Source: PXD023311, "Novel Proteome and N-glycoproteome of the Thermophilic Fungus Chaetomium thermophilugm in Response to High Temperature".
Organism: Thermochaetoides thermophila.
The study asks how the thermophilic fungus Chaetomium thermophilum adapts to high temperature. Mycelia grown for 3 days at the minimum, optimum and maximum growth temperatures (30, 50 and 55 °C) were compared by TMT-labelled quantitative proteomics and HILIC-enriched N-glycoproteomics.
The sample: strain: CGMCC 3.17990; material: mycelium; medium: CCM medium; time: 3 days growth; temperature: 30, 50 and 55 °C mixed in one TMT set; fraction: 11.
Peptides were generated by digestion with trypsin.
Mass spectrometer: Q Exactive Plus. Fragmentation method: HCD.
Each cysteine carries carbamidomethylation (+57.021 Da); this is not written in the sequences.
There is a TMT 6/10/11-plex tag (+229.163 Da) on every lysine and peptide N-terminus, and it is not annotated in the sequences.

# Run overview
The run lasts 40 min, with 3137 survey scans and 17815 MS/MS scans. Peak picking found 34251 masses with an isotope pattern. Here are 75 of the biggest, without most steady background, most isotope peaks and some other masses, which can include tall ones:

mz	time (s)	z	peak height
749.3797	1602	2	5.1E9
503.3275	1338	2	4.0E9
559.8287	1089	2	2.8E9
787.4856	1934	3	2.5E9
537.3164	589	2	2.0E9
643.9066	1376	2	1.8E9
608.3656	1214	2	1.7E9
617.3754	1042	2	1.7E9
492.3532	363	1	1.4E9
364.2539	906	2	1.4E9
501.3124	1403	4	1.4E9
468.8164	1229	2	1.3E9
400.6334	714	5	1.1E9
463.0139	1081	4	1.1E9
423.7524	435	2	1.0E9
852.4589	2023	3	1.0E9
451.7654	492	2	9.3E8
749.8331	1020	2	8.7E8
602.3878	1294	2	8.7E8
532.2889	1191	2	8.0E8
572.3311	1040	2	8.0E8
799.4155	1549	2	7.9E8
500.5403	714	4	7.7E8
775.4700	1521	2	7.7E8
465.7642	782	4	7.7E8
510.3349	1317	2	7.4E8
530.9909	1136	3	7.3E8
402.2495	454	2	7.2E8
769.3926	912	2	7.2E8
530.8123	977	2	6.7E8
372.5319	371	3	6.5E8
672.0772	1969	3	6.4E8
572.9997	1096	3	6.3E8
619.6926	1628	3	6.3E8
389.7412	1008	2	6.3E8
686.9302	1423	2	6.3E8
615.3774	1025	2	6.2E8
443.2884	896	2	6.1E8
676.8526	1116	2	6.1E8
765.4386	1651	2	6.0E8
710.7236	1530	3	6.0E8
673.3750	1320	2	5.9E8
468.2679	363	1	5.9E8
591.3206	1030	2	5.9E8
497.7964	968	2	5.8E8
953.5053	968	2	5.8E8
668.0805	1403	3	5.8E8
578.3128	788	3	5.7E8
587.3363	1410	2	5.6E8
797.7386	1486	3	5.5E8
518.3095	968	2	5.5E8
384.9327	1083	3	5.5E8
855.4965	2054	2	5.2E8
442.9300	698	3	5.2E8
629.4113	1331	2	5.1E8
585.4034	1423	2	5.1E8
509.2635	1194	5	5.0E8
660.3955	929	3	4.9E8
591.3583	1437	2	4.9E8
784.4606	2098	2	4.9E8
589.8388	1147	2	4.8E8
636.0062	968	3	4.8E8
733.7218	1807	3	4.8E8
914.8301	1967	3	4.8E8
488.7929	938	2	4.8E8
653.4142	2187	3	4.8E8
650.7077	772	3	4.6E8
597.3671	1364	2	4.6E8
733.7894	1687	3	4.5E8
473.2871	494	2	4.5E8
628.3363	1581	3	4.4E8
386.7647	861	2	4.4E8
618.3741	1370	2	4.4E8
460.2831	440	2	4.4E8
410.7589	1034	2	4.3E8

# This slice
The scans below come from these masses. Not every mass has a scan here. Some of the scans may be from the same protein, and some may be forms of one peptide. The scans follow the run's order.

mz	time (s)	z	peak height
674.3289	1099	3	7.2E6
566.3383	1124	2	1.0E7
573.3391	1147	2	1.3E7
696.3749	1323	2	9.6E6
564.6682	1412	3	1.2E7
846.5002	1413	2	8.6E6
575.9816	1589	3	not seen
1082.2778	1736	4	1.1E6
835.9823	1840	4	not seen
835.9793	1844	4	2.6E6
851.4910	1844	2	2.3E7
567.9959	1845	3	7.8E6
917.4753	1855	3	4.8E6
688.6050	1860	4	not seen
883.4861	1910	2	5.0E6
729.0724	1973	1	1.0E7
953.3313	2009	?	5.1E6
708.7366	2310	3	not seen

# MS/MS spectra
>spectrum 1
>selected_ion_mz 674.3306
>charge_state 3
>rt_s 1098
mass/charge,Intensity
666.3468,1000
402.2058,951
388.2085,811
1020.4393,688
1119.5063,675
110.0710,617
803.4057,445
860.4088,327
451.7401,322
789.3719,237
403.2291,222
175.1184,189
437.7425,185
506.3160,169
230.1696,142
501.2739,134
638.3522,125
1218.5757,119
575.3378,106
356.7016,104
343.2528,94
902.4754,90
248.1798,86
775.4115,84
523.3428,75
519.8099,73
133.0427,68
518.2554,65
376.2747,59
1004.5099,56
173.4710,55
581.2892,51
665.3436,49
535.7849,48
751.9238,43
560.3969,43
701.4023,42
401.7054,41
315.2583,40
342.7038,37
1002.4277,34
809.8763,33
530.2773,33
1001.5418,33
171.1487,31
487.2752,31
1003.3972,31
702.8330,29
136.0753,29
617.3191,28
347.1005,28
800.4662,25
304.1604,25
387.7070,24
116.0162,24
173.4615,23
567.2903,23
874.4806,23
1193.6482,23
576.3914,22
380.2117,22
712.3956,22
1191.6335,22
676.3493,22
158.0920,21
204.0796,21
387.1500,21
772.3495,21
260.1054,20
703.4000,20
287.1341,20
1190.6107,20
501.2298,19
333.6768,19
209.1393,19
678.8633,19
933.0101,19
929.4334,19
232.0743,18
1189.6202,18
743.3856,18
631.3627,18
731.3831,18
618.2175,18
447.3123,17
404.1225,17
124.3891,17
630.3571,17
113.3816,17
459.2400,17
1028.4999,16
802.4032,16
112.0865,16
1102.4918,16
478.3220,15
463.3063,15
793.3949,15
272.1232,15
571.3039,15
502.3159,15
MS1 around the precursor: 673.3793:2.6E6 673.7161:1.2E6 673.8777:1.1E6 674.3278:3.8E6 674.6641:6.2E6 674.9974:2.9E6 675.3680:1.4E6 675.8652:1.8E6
Peaks accounted for: y1 at 175.1184, y2 at 304.1604, y3 at 403.2291, y4 at 518.2554, y5 at 617.3191, y7 at 789.3719, y8 at 860.4088, y9 at 1020.4393, y10 at 1119.5063, y11 at 1218.5757, b1 at 343.2528, b2 at 506.3160, b3 at 666.3468, b4 at 803.4057, b4²⁺ at 402.2058, b5 at 902.4754, b5²⁺ at 451.7401, b6 at 1001.5418, b6²⁺ at 501.2739, b7²⁺ at 581.2892, b10²⁺ at 702.8330, b12²⁺ at 809.8763, y1-NH3 at 158.0920, y2-NH3 at 287.1341, y4-NH3 at 501.2298, y7-NH3 at 772.3495, y9-H2O at 1002.4277, a1 at 315.2583, a2 at 478.3220, a3 at 638.3522, a4 at 775.4115, a5 at 874.4806, internal CA-CO at 204.0796, internal CA at 232.0743, internal VC at 260.1054, internal DGV at 272.1232, internal CAD at 347.1005, internal DGVD at 387.1500, internal CADG at 404.1225, immonium H at 110.0710, immonium R-NH3 at 112.0865, immonium C(cam) at 133.0427, immonium Y at 136.0753, whole tag at 230.1696
Peptide candidates:
* LYCHVVCADGVDVER	99%
Source protein: ABC transporter domain-containing protein (CTHT_0043490, G0S8U8, Chaetomium thermophilum)

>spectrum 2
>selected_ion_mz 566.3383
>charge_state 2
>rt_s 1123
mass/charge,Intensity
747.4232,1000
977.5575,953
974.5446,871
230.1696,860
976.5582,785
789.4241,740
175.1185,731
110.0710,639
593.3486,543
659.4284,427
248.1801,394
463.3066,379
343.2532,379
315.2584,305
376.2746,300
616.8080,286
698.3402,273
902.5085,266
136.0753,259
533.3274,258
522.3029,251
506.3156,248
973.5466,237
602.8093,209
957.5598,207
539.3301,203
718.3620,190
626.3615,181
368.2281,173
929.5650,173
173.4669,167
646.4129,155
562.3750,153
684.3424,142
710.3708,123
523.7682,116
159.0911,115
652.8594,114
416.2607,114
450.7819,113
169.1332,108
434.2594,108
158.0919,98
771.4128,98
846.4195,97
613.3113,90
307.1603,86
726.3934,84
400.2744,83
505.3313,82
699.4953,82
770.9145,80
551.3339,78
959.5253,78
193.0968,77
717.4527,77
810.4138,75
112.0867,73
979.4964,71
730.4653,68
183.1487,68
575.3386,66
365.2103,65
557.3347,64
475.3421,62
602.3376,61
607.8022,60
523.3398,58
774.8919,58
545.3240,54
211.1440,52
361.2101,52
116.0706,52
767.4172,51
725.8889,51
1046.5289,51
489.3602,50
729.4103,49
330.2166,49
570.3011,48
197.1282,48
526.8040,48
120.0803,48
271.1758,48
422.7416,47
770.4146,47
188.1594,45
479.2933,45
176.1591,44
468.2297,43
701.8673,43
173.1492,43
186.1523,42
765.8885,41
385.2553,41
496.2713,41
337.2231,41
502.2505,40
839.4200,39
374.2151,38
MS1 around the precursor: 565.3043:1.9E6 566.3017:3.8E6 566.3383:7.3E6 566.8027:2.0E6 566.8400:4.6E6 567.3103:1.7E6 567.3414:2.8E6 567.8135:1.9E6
Peaks accounted for: y1 at 175.1185, y3 at 385.2553, y5 at 539.3301, y6 at 626.3615, y7 at 789.4241, b1 at 343.2532, b2 at 506.3156, b3 at 593.3486, b5 at 747.4232, b7 at 957.5598, y1-NH3 at 158.0919, y2-NH3 at 271.1758, y3-NH3 at 368.2281, y5-NH3 at 522.3029, y7-H2O at 771.4128, b3-H2O at 575.3386, b5-H2O at 729.4103, a1 at 315.2584, a7 at 929.5650, precursor-H2O²⁺ at 557.3347, immonium R-NH3 at 112.0867, immonium Y at 136.0753, whole tag at 230.1696
Peptide candidates:
* IYSPGPLR	98%
Source protein: ABC transporter domain-containing protein (CTHT_0043490, G0S8U8, Chaetomium thermophilum)

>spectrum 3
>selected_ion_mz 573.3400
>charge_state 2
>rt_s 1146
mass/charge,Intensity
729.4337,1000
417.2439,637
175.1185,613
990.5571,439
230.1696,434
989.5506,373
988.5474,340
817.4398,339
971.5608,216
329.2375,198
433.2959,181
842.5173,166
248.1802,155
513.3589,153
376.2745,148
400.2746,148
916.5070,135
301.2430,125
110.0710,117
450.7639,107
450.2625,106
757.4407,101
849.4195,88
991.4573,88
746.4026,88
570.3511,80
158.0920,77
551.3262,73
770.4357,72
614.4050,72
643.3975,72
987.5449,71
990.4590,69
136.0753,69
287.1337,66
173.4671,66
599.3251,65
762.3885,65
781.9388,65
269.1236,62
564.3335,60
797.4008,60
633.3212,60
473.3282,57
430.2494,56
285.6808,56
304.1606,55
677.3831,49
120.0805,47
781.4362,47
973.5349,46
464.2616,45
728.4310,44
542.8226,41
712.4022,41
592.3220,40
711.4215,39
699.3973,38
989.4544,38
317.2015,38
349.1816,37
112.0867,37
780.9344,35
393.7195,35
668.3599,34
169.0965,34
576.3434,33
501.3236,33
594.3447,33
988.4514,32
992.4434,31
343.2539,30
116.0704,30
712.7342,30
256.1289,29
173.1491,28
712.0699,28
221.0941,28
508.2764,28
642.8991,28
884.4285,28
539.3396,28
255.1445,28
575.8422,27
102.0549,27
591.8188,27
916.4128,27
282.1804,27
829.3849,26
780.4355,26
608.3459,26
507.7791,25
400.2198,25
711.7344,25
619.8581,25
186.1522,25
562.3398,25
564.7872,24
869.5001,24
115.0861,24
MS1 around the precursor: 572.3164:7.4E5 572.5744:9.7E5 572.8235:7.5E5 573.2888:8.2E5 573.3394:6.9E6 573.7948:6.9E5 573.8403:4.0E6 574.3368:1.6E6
Peaks accounted for: y1 at 175.1185, y2 at 304.1606, y3 at 417.2439, y5 at 633.3212, y6 at 746.4026, y7 at 817.4398, b1 at 329.2375, b2 at 400.2746, b3 at 513.3589, b4 at 614.4050, b5 at 729.4337, b6 at 842.5173, b7 at 971.5608, y1-NH3 at 158.0920, y2-NH3 at 287.1337, y3-NH3 at 400.2198, b5-H2O at 711.4215, a1 at 301.2430, precursor-H2O²⁺ at 564.3335, immonium E at 102.0549, immonium R-NH3 at 112.0867, whole tag at 230.1696
Peptide candidates:
* VAITDIER	99%
Source protein: Nucleoporin NUP133 (NUP133, G0S9A7, Chaetomium thermophilum)

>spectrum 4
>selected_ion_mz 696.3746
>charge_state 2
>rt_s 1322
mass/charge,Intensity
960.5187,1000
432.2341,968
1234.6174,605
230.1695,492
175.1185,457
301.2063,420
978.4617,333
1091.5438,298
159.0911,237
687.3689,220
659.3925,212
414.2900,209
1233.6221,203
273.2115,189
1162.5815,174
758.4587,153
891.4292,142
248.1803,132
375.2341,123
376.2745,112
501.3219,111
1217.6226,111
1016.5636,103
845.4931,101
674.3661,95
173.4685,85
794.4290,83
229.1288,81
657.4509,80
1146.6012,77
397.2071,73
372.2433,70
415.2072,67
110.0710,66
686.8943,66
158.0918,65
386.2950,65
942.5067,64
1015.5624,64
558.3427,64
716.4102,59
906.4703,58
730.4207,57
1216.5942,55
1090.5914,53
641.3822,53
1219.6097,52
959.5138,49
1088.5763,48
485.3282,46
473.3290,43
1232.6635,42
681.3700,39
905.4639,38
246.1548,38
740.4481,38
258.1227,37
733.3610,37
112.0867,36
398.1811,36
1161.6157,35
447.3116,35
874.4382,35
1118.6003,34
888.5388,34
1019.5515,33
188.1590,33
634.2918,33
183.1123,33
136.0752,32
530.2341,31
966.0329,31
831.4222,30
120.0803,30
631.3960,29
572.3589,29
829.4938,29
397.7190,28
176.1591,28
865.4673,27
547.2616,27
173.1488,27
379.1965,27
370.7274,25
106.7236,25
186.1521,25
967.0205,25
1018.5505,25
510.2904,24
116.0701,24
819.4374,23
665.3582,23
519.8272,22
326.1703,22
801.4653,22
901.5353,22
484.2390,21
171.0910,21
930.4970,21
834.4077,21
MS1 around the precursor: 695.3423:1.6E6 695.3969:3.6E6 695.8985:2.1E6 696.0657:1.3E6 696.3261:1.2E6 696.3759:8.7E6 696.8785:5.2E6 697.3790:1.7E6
Peaks accounted for: y1 at 175.1185, y2 at 246.1548, y3 at 432.2341, y4 at 547.2616, y5 at 634.2918, y6 at 733.3610, y7 at 834.4077, y8 at 891.4292, y9 at 978.4617, y10 at 1091.5438, b1 at 301.2063, b2 at 414.2900, b3 at 501.3219, b4 at 558.3427, b5 at 659.3925, b6 at 758.4587, b7 at 845.4931, b8 at 960.5187, b9 at 1146.6012, b10 at 1217.6226, y1-NH3 at 158.0918, y2-NH3 at 229.1288, y3-NH3 at 415.2072, y4-NH3 at 530.2341, b5-H2O at 641.3822, b6-H2O at 740.4481, b8-H2O at 942.5067, a1 at 273.2115, a2 at 386.2950, a3 at 473.3290, a5 at 631.3960, a9 at 1118.6003, precursor-H2O²⁺ at 687.3689, internal WA at 258.1227, immonium R-NH3 at 112.0867, immonium W at 159.0911, whole tag at 230.1695
Peptide candidates:
* ALSGTVSDWAR	99%
Source protein: Methyltransferase-like protein (CTHT_0072320, G0SFW0, Chaetomium thermophilum)

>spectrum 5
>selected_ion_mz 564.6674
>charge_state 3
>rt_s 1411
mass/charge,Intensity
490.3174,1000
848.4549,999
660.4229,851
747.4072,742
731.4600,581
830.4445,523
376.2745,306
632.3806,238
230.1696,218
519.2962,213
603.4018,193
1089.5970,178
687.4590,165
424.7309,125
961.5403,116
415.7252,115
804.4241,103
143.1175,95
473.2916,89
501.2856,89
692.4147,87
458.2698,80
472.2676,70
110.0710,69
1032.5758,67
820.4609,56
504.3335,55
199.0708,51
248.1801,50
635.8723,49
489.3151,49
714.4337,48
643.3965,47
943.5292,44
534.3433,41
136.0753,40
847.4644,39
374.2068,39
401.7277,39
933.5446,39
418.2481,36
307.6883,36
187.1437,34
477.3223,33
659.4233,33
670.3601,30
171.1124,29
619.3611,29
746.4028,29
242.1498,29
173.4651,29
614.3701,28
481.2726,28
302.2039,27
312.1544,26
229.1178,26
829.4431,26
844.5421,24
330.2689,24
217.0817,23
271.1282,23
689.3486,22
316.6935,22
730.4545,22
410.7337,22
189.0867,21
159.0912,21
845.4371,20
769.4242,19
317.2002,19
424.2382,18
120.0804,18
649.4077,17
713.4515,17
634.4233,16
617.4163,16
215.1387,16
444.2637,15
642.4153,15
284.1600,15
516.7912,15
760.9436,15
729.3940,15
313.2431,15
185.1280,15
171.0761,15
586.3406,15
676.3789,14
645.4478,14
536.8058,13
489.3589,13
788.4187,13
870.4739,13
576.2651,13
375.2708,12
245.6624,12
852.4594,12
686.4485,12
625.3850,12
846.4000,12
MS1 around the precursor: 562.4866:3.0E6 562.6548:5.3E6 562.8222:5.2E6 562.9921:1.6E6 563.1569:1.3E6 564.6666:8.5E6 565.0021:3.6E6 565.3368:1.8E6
Peaks accounted for: y1 at 376.2745, y2 at 490.3174, y2²⁺ at 245.6624, y3 at 603.4018, y3²⁺ at 302.2039, y4 at 660.4229, y5 at 731.4600, y6 at 844.5421, b1 at 317.2002, b2 at 418.2481, b3 at 519.2962, b4 at 632.3806, b5 at 747.4072, b6 at 848.4549, b7 at 961.5403, b8 at 1032.5758, b9 at 1089.5970, y4-H2O at 642.4153, y4-NH3 at 643.3965, y5-NH3 at 714.4337, b3-H2O at 501.2856, b4-H2O at 614.3701, b5-H2O at 729.3940, b6-H2O at 830.4445, b7-H2O at 943.5292, a6 at 820.4609, a7 at 933.5446, internal GI-CO at 143.1175, internal GI at 171.1124, internal IA at 185.1280, internal TL-CO at 187.1437, internal DT-CO at 189.0867, internal DT-H2O at 199.0708, internal TL at 215.1387, internal DT at 217.0817, internal LD at 229.1178, internal IAG at 242.1498, whole tag at 230.1696
Peptide candidates:
* STTLDTIAGINK	99%
Source protein: ABC transporter domain-containing protein (CTHT_0043490, G0S8U8, Chaetomium thermophilum)

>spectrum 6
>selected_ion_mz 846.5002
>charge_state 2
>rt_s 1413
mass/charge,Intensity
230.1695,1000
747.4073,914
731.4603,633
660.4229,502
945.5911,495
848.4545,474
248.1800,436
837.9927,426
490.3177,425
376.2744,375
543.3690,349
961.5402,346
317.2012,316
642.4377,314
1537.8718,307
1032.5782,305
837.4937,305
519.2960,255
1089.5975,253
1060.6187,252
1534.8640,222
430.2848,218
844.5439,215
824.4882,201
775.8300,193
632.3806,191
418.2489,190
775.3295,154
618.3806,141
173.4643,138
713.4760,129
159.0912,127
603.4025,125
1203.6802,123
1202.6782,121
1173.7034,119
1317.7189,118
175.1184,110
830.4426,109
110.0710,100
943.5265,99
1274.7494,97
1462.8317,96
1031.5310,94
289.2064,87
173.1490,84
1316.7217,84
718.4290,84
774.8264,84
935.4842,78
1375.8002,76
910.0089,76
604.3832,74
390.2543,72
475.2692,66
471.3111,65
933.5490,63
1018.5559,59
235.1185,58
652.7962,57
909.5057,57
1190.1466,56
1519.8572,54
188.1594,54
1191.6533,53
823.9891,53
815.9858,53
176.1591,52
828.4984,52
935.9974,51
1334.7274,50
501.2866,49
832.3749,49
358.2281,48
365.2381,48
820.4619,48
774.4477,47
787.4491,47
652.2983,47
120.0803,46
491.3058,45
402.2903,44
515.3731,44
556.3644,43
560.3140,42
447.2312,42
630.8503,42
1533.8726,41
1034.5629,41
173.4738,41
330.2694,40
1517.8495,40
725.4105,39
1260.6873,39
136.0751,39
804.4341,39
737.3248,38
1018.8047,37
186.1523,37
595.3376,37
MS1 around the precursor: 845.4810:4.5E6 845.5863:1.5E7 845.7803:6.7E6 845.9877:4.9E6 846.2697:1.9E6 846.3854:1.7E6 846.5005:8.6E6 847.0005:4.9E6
Same neutral mass as scan 5, at another charge and at about the same time. Recurring here: scan 5's b8, b9, y1, y2, y3, y4, y5 and y6.
Peaks accounted for: y1 at 376.2744, y2 at 490.3177, y3 at 603.4025, y4 at 660.4229, y5 at 731.4603, y6 at 844.5439, y7 at 945.5911, y8 at 1060.6187, y9 at 1173.7034, y10 at 1274.7494, y11 at 1375.8002, b1 at 317.2012, b2 at 418.2489, b3 at 519.2960, b4 at 632.3806, b5 at 747.4073, b6 at 848.4545, b7 at 961.5402, b8 at 1032.5782, b9 at 1089.5975, b10 at 1202.6782, b11 at 1316.7217, b3-H2O at 501.2866, b6-H2O at 830.4426, b7-H2O at 943.5265, a1 at 289.2064, a2 at 390.2543, a3 at 491.3058, a4 at 604.3832, a6 at 820.4619, a7 at 933.5490, precursor-H2O²⁺ at 837.4937, precursor-NH3²⁺ at 837.9927, whole tag at 230.1695, b10 iso1 at 1203.6802, b11 iso1 at 1317.7189
Peptide candidates:
* STTLDTIAGINK	99%
Source protein: ABC transporter domain-containing protein (CTHT_0043490, G0S8U8, Chaetomium thermophilum)

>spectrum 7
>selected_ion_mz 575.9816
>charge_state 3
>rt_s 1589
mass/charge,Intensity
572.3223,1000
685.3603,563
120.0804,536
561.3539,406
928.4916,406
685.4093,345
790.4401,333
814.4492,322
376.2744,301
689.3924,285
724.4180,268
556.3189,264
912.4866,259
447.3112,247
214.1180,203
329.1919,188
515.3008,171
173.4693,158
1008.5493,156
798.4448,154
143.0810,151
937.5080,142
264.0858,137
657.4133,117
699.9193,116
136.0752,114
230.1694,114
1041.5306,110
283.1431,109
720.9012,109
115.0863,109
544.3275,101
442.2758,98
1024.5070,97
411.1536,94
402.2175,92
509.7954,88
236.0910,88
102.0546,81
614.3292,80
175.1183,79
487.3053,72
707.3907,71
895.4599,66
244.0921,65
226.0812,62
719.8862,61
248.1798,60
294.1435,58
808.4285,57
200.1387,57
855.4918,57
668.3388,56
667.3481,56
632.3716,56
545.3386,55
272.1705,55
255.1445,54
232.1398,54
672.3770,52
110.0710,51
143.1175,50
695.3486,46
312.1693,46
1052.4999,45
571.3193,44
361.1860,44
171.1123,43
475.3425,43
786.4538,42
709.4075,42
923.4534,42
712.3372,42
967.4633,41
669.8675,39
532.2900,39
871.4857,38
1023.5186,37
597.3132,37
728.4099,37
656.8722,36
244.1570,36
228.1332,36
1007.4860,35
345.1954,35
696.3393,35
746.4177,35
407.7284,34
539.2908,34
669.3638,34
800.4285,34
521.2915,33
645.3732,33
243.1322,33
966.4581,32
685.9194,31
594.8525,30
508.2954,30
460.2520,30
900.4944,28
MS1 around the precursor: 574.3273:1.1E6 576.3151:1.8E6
Peaks accounted for: y1 at 175.1183, y2 at 272.1705, y3 at 329.1919, y4 at 442.2758, y5 at 556.3189, y6 at 685.3603, y7 at 798.4448, y8 at 912.4866, y9 at 1041.5306, b1 at 345.1954, b2 at 402.2175, b3 at 515.3008, b4 at 572.3223, b5 at 685.4093, b6 at 814.4492, b7 at 928.4916, y2-NH3 at 255.1445, y3-NH3 at 312.1693, y5-NH3 at 539.2908, y6-H2O at 667.3481, y6-NH3 at 668.3388, y8-NH3 at 895.4599, y9-H2O at 1023.5186, y9-NH3 at 1024.5070, y11-H2O²⁺ at 597.3132, a3 at 487.3053, a4 at 544.3275, a5 at 657.4133, a6 at 786.4538, a7 at 900.4944, internal GI-CO at 143.1175, internal GI at 171.1123, internal NI-CO at 200.1387, internal EN-H2O at 226.0812, internal NI at 228.1332, internal IE at 243.1322, internal EN at 244.0921, immonium E at 102.0546, whole tag at 230.1694
Peptide candidates:
* DGIGIENIENLGPR	99%
Source protein: Nucleoporin NUP133 (NUP133, G0S9A7, Chaetomium thermophilum)

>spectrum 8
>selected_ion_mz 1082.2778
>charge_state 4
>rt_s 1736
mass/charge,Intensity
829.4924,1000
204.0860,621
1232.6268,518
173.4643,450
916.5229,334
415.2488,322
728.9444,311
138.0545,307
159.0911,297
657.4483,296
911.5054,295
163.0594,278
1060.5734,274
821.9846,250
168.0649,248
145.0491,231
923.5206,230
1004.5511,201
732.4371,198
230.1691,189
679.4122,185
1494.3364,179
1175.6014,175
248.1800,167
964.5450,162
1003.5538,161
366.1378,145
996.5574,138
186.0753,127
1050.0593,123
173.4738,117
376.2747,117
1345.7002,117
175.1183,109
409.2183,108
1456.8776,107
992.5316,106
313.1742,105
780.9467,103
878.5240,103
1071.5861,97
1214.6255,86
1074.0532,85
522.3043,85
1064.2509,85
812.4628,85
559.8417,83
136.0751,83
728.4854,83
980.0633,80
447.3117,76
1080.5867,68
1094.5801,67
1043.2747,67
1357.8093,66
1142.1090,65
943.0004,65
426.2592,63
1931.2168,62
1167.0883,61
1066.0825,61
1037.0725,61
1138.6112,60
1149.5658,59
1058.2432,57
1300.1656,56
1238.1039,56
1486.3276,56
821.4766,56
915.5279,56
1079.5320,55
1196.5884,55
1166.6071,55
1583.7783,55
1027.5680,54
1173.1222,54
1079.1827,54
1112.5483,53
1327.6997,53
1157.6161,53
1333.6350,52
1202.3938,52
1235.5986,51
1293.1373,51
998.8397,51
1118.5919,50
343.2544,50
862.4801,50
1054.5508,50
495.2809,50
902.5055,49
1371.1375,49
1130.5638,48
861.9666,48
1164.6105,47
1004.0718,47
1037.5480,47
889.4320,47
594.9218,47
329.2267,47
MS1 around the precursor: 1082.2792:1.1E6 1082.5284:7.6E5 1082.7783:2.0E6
Peaks accounted for: y1 at 175.1183, y3 at 409.2183, y4 at 522.3043, y6 at 732.4371, y7 at 829.4924, y7²⁺ at 415.2488, y8 at 916.5229, y9 at 1003.5538, y10 at 1060.5734, y11 at 1175.6014, y12 at 1232.6268, y13 at 1345.7002, y7-NH3 at 812.4628, y13-H2O at 1327.6997, oxonium HexNAc fragment at 138.0545, oxonium HexNAc-2H2O at 168.0649, oxonium HexNAc-H2O at 186.0753, oxonium HexNAc at 204.0860, oxonium HexHexNAc at 366.1378, Y1³⁺ at 996.5574, Y2³⁺ at 1064.2509, Y1²⁺ at 1494.3364, immonium Y at 136.0751, immonium W at 159.0911, whole tag at 230.1691, y9 iso1 at 1004.5511
Peptide candidates:
* KN(HexNAc2Hex7)ITPAAVWLGDGSSPPLLAYR isolated at M+1	90%
Source protein: ABC transporter domain-containing protein (CTHT_0043490, G0S8U8, Chaetomium thermophilum)

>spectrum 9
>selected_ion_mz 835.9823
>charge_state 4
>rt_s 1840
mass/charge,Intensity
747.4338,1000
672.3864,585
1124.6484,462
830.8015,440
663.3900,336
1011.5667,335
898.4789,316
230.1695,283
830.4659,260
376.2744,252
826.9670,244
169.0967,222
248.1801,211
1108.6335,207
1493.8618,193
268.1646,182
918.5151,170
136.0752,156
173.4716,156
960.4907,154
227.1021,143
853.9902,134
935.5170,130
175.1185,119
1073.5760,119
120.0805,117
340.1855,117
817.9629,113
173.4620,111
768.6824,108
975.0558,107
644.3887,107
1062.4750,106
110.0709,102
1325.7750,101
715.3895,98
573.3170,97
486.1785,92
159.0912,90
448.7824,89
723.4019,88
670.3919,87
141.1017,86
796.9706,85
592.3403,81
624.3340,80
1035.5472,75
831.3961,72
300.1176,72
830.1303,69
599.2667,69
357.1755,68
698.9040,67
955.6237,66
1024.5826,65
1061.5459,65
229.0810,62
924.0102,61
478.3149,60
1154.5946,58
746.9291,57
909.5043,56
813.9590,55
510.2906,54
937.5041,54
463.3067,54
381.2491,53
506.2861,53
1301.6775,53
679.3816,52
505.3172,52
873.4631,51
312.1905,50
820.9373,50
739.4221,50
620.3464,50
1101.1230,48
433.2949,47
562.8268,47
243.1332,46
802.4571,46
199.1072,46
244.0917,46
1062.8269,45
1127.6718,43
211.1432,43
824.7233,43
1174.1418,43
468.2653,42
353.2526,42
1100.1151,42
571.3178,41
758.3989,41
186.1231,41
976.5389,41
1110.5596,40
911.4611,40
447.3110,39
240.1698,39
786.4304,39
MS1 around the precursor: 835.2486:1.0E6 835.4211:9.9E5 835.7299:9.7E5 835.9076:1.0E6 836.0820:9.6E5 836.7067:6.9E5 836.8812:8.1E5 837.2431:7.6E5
Peaks accounted for: y1 at 175.1185, y6 at 955.6237, y6²⁺ at 478.3149, y8 at 1127.6718, y10 at 1325.7750, y10²⁺ at 663.3900, y11²⁺ at 698.9040, y12 at 1493.8618, y12²⁺ at 747.4338, y13²⁺ at 796.9706, y14²⁺ at 853.9902, y15²⁺ at 918.5151, y16²⁺ at 975.0558, y17²⁺ at 1024.5826, y19²⁺ at 1108.6335, y19³⁺ at 739.4221, b4 at 573.3170, b5 at 672.3864, b7 at 898.4789, b8 at 1011.5667, b9 at 1124.6484, y15-H2O²⁺ at 909.5043, y19-NH3²⁺ at 1100.1151, a5 at 644.3887, internal PA-CO at 141.1017, internal PA at 169.0967, internal PT at 199.1072, internal LP at 211.1432, internal PE at 227.1021, internal EI at 243.1332, internal EN at 244.0917, internal PAV at 268.1646, internal PEI at 340.1855, internal IEN at 357.1755, internal LPAV at 381.2491, internal PAVIE at 510.2906, internal PAVIEN at 624.3340, whole tag at 230.1695
Peptide candidates:
* TGQGVPEILPAVIENVPAPTGDVNKPLR isolated at M+1	99%
Source protein: GTPase-like protein (CTHT_0046920, G0S9R9, Chaetomium thermophilum)

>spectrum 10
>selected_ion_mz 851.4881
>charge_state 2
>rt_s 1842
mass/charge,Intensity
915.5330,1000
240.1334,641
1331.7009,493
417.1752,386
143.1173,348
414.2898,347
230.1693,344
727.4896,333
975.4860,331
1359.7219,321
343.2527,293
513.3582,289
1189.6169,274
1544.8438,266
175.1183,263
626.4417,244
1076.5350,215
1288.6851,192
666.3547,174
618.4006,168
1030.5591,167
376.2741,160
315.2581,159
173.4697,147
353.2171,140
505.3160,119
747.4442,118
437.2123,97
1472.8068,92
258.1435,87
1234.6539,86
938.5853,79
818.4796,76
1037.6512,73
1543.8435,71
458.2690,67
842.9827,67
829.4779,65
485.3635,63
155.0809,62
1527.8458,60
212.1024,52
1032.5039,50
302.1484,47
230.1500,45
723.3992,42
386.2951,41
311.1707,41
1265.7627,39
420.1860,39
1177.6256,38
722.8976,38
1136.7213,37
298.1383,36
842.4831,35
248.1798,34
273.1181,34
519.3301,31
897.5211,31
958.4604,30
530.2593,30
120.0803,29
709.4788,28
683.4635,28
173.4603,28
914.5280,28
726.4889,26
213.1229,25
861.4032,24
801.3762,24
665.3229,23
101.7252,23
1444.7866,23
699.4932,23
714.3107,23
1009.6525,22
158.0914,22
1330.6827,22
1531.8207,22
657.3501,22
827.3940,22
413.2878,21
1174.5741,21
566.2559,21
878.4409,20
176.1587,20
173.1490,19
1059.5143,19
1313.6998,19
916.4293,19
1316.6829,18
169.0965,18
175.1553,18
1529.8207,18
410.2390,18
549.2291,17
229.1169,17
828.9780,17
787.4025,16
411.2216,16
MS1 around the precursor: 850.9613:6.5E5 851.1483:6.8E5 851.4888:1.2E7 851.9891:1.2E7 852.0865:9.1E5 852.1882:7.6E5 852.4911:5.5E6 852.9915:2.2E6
Peaks accounted for: y1 at 175.1183, y3 at 437.2123, y4 at 566.2559, y5 at 665.3229, y7 at 878.4409, y8 at 975.4860, y9 at 1076.5350, y10 at 1189.6169, y11 at 1288.6851, y12 at 1359.7219, b1 at 343.2527, b2 at 414.2898, b3 at 513.3582, b4 at 626.4417, b5 at 727.4896, b7 at 938.5853, b8 at 1037.6512, b9 at 1136.7213, b10 at 1265.7627, b12 at 1527.8458, y1-NH3 at 158.0914, y2-NH3 at 273.1181, y3-NH3 at 420.1860, y4-NH3 at 549.2291, y7-NH3 at 861.4032, y8-NH3 at 958.4604, y9-NH3 at 1059.5143, y9-NH3²⁺ at 530.2593, b5-H2O at 709.4788, a1 at 315.2581, a2 at 386.2951, a3 at 485.3635, a5 at 699.4932, a8 at 1009.6525, precursor-H2O²⁺ at 842.4831, internal PNV at 311.1707, internal PNVV at 410.2390, immonium F at 120.0803, whole tag at 230.1693, precursor-H2O²⁺ iso1 at 842.9827
Peptide candidates:
* LAVLTPNVVEFDR	99%
Source protein: ATP-dependent (S)-NAD(P)H-hydrate dehydratase (CTHT_0073020, G0SHQ7, Chaetomium thermophilum)

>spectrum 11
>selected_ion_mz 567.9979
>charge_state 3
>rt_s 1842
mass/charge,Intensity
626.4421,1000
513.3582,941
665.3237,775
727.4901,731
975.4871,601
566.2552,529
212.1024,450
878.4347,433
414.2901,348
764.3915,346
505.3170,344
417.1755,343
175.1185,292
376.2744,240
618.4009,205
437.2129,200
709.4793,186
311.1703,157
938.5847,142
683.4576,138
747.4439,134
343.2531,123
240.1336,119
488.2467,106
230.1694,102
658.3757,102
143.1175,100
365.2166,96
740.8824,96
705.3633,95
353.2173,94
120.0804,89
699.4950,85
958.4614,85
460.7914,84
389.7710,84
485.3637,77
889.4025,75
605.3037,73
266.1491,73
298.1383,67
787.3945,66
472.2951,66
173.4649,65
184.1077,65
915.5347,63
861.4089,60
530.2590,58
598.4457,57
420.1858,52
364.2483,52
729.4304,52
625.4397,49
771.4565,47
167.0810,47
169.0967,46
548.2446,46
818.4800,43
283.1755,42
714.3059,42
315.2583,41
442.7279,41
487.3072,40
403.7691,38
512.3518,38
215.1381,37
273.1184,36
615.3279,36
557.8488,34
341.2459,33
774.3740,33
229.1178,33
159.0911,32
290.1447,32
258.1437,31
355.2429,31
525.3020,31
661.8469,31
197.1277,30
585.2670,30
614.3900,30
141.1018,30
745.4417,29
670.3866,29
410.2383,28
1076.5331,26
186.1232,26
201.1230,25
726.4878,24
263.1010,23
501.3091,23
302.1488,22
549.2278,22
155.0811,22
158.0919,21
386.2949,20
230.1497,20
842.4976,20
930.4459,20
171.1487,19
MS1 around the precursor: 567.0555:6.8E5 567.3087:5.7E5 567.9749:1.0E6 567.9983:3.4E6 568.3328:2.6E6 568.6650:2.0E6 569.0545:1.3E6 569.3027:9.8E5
Same neutral mass as scan 10, at another charge and at about the same time. Recurring here: scan 10's b7, y1, y3, y4, y5, y7, y8 and y9.
Peaks accounted for: y1 at 175.1185, y2 at 290.1447, y3 at 437.2129, y4 at 566.2552, y5 at 665.3237, y6 at 764.3915, y7 at 878.4347, y8 at 975.4871, y8²⁺ at 488.2467, y9 at 1076.5331, b1 at 343.2531, b2 at 414.2901, b3 at 513.3582, b4 at 626.4421, b5 at 727.4901, b7 at 938.5847, y1-NH3 at 158.0919, y2-NH3 at 273.1184, y3-NH3 at 420.1858, y4-H2O at 548.2446, y4-NH3 at 549.2278, y7-NH3 at 861.4089, y8-NH3 at 958.4614, y9-NH3²⁺ at 530.2590, b5-H2O at 709.4793, a1 at 315.2583, a2 at 386.2949, a3 at 485.3637, a4 at 598.4457, a5 at 699.4950, internal PN-CO at 184.1077, internal LT-H2O at 197.1277, internal VE-CO at 201.1230, internal PN at 212.1024, internal LT at 215.1381, internal VE at 229.1178, internal FD at 263.1010, internal PNV at 311.1703, internal PNVV at 410.2383, immonium F at 120.0804, whole tag at 230.1694
Peptide candidates:
* LAVLTPNVVEFDR	90%
Source protein: ATP-dependent (S)-NAD(P)H-hydrate dehydratase (CTHT_0073020, G0SHQ7, Chaetomium thermophilum)

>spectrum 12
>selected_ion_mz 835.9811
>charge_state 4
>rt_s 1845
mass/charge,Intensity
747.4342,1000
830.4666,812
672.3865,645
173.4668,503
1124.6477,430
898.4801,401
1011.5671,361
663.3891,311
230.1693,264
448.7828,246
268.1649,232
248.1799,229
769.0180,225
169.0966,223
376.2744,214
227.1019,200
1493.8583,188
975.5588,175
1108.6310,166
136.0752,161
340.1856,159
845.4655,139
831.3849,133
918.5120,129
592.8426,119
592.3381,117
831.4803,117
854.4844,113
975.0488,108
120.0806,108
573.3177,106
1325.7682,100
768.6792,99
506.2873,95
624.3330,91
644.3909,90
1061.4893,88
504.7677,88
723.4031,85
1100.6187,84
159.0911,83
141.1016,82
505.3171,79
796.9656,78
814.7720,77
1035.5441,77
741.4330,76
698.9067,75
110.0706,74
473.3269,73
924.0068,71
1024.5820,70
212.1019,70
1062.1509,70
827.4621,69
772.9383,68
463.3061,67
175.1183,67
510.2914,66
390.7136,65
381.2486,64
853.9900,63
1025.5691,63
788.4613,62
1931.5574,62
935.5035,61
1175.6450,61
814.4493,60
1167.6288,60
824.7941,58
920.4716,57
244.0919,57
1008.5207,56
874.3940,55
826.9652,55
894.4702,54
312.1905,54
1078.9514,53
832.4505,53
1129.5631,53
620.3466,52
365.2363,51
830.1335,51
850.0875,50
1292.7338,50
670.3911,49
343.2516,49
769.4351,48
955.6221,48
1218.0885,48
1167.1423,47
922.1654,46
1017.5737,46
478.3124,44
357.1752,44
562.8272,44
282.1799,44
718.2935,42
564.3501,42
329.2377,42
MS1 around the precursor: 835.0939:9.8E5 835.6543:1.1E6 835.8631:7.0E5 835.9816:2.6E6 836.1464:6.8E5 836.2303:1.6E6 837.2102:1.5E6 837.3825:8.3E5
Peaks accounted for: y1 at 175.1183, y6 at 955.6221, y6²⁺ at 478.3124, y10 at 1325.7682, y10²⁺ at 663.3891, y11²⁺ at 698.9067, y12 at 1493.8583, y12²⁺ at 747.4342, y13²⁺ at 796.9656, y14²⁺ at 853.9900, y15²⁺ at 918.5120, y16²⁺ at 975.0488, y17²⁺ at 1024.5820, y19²⁺ at 1108.6310, b4 at 573.3177, b5 at 672.3865, b6 at 769.4351, b7 at 898.4801, b8 at 1011.5671, b9 at 1124.6477, b11 at 1292.7338, y13-NH3²⁺ at 788.4613, a5 at 644.3909, precursor-NH3⁴⁺ at 831.4803, internal PAV at 268.1649, internal LPA at 282.1799, internal PEI at 340.1856, internal IEN at 357.1752, internal LPAV at 381.2486, internal PAVIE at 510.2914, internal PAVIEN at 624.3330, whole tag at 230.1693, y14²⁺ iso1 at 854.4844, y16²⁺ iso1 at 975.5588
Peptide candidates:
* TGQGVPEILPAVIENVPAPTGDVNKPLR isolated at M+1	99%
Source protein: GTPase-like protein (CTHT_0046920, G0S9R9, Chaetomium thermophilum)

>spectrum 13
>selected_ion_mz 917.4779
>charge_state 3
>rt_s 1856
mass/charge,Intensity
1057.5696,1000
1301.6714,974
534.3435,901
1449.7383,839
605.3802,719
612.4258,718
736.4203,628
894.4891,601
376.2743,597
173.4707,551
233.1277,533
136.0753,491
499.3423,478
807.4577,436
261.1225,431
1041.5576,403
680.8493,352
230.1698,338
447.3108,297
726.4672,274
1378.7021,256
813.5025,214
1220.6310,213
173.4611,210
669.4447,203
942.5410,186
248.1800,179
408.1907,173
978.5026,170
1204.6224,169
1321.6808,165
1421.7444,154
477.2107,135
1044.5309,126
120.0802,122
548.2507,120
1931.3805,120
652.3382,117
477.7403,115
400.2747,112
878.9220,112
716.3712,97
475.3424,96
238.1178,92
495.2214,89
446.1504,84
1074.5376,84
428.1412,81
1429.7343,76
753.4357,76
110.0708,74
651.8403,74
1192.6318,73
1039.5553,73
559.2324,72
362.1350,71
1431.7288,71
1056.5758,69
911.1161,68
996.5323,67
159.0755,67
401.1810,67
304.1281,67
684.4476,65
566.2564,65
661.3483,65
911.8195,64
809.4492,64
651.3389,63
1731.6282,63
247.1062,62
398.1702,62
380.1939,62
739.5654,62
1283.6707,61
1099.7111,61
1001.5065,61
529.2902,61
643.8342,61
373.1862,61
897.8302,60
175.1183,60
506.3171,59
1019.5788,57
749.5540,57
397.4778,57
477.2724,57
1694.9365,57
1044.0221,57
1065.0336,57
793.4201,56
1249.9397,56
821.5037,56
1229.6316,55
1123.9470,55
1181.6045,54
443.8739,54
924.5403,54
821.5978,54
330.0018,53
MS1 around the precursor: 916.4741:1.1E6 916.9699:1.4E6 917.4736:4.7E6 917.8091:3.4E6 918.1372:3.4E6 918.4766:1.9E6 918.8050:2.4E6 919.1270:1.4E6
Peaks accounted for: y1 at 376.2743, y2 at 447.3108, y3 at 534.3435, y4 at 605.3802, y5 at 736.4203, y6 at 807.4577, y7 at 894.4891, y8 at 1041.5576, y9 at 1204.6224, y10 at 1301.6714, y10²⁺ at 651.3389, y12 at 1429.7343, b2 at 400.2747, b3 at 499.3423, b4 at 612.4258, b5 at 669.4447, b6 at 726.4672, b7 at 813.5025, b8 at 942.5410, b9 at 1057.5696, b10 at 1220.6310, b11 at 1321.6808, b12 at 1378.7021, b13 at 1449.7383, y10-H2O at 1283.6707, b8-H2O at 924.5403, b9-H2O at 1039.5553, b13-H2O at 1431.7288, a10 at 1192.6318, a13 at 1421.7444, internal TG at 159.0755, internal PY-CO at 233.1277, internal PY at 261.1225, internal YFS at 398.1702, internal PYF at 408.1907, internal PYFS at 495.2214, internal PYFSA at 566.2564, immonium F at 120.0802, immonium Y at 136.0753, whole tag at 230.1698, y10²⁺ iso1 at 651.8403, y10²⁺ iso2 at 652.3382
Peptide candidates:
* VAVIGGSEDYTGAPYFSAMASAK	90%
Source protein: ATP-dependent (S)-NAD(P)H-hydrate dehydratase (CTHT_0073020, G0SHQ7, Chaetomium thermophilum)

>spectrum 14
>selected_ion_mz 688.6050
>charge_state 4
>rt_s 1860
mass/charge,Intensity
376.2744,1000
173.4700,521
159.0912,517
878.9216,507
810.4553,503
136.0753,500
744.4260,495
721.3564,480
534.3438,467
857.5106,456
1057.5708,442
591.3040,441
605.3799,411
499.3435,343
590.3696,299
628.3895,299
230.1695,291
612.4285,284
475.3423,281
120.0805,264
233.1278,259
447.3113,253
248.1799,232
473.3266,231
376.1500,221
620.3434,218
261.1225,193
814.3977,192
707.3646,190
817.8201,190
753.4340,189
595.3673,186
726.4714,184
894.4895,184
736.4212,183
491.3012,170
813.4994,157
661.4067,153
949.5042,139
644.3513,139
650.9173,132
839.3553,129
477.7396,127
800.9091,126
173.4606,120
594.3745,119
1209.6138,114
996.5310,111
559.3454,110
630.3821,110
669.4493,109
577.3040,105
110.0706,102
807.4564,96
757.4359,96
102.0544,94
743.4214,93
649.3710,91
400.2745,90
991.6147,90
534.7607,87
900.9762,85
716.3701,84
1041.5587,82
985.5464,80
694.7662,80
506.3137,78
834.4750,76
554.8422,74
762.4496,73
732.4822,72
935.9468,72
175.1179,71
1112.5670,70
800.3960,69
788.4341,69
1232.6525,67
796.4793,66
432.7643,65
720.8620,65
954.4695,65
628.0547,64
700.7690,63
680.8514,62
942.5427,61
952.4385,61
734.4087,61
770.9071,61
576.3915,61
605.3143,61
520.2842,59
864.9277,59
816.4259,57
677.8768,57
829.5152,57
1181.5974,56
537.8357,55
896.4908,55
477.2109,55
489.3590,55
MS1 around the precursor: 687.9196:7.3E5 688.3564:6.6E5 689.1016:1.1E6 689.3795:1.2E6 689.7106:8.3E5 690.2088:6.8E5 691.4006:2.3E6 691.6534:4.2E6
Peaks accounted for: y1 at 376.2744, y2 at 447.3113, y3 at 534.3438, y4 at 605.3799, y5 at 736.4212, y6 at 807.4564, y7 at 894.4895, y8 at 1041.5587, b2 at 400.2745, b3 at 499.3435, b4 at 612.4285, b5 at 669.4493, b6 at 726.4714, b7 at 813.4994, b8 at 942.5427, b9 at 1057.5708, immonium E at 102.0544, immonium F at 120.0805, immonium Y at 136.0753, whole tag at 230.1695
Peptide candidates:
* VAVIGGSEDYTGAPYFSAMASAK isolated at M+1	99%
Source protein: ATP-dependent (S)-NAD(P)H-hydrate dehydratase (CTHT_0073020, G0SHQ7, Chaetomium thermophilum)

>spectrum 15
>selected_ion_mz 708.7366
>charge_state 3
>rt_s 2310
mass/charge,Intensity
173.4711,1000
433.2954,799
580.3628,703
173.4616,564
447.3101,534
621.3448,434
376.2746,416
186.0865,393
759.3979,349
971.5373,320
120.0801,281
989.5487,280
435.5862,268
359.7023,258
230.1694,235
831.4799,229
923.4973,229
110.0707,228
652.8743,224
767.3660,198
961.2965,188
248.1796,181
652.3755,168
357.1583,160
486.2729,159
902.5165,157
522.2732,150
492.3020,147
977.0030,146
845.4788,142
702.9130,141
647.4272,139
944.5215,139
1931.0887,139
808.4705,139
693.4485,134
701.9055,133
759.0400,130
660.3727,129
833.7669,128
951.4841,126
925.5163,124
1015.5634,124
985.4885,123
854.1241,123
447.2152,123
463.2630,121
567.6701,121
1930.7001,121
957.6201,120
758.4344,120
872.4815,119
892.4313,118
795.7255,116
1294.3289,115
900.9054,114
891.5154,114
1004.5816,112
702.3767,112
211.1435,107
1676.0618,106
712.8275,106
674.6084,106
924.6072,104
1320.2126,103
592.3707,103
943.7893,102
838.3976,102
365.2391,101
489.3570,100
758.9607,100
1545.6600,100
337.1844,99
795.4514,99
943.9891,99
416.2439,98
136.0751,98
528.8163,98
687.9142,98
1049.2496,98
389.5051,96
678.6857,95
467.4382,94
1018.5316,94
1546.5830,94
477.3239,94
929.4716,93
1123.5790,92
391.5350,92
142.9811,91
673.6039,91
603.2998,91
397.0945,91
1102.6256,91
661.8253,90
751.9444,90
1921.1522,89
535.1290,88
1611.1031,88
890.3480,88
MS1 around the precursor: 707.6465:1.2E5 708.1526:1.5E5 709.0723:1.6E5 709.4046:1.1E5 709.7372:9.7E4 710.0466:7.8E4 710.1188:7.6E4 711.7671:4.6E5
Peaks accounted for: y1 at 376.2746, y2 at 433.2954, y3 at 580.3628, y4 at 693.4485, y5 at 808.4705, y6 at 923.4973, b2 at 522.2732, b3 at 621.3448, b5 at 831.4799, b6 at 902.5165, b7 at 989.5487, b8 at 1102.6256, b7-H2O at 971.5373, a1 at 365.2391, immonium F at 120.0801, immonium Y at 136.0751, whole tag at 230.1694
Peptide candidates:
* YEVPLASLVDDLFGK	99%
Source protein: GTPase-like protein (CTHT_0046920, G0S9R9, Chaetomium thermophilum)

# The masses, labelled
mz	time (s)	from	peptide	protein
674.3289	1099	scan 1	LYCHVVCADGVDVER	ABC transporter domain-containing protein (G0S8U8)
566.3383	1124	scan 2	IYSPGPLR	ABC transporter domain-containing protein (G0S8U8)
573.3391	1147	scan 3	VAITDIER	NUP133
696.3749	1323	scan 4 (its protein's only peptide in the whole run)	ALSGTVSDWAR	Methyltransferase-like protein (G0SFW0) (rests on one peptide)
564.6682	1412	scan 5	STTLDTIAGINK	ABC transporter domain-containing protein (G0S8U8)
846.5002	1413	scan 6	STTLDTIAGINK	ABC transporter domain-containing protein (G0S8U8)
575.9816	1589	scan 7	DGIGIENIENLGPR	NUP133
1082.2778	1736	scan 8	KN(HexNAc2Hex7)ITPAAVWLGDGSSPPLLAYR isolated at M+1	ABC transporter domain-containing protein (G0S8U8)
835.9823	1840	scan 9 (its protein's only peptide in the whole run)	TGQGVPEILPAVIENVPAPTGDVNKPLR isolated at M+1	GTPase-like protein (G0S9R9) (rests on one peptide)
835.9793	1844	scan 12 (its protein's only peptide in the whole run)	TGQGVPEILPAVIENVPAPTGDVNKPLR isolated at M+1	GTPase-like protein (G0S9R9) (rests on one peptide)
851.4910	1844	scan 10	LAVLTPNVVEFDR	ATP-dependent (S)-NAD(P)H-hydrate dehydratase (G0SHQ7)
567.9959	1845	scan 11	LAVLTPNVVEFDR	ATP-dependent (S)-NAD(P)H-hydrate dehydratase (G0SHQ7)
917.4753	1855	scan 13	VAVIGGSEDYTGAPYFSAMASAK	ATP-dependent (S)-NAD(P)H-hydrate dehydratase (G0SHQ7)
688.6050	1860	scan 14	VAVIGGSEDYTGAPYFSAMASAK isolated at M+1	ATP-dependent (S)-NAD(P)H-hydrate dehydratase (G0SHQ7)
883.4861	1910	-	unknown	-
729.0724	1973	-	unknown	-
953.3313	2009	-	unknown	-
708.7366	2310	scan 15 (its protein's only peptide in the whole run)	YEVPLASLVDDLFGK	GTPase-like protein (G0S9R9) (rests on one peptide)

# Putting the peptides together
- Scans 1, 2, 5, 6 and 8: 4 peptides of ABC transporter domain-containing protein (CTHT_0043490, G0S8U8, Chaetomium thermophilum). These scans cover residues 474-481, 521-532, 945-966 and 1505-1519 of its 1631 residues.
- Scans 3 and 7: 2 peptides of Nucleoporin NUP133 (NUP133, G0S9A7, Chaetomium thermophilum). These scans cover residues 79-92 and 572-579 of its 1364 residues.
- Scans 9, 12 and 15: 2 peptides of GTPase-like protein (CTHT_0046920, G0S9R9, Chaetomium thermophilum). These scans cover residues 280-307 and 567-581 of its 718 residues.
- Scans 10, 11, 13 and 14: 2 peptides of ATP-dependent (S)-NAD(P)H-hydrate dehydratase (CTHT_0073020, G0SHQ7, Chaetomium thermophilum). These scans cover residues 31-53 and 172-184 of its 287 residues.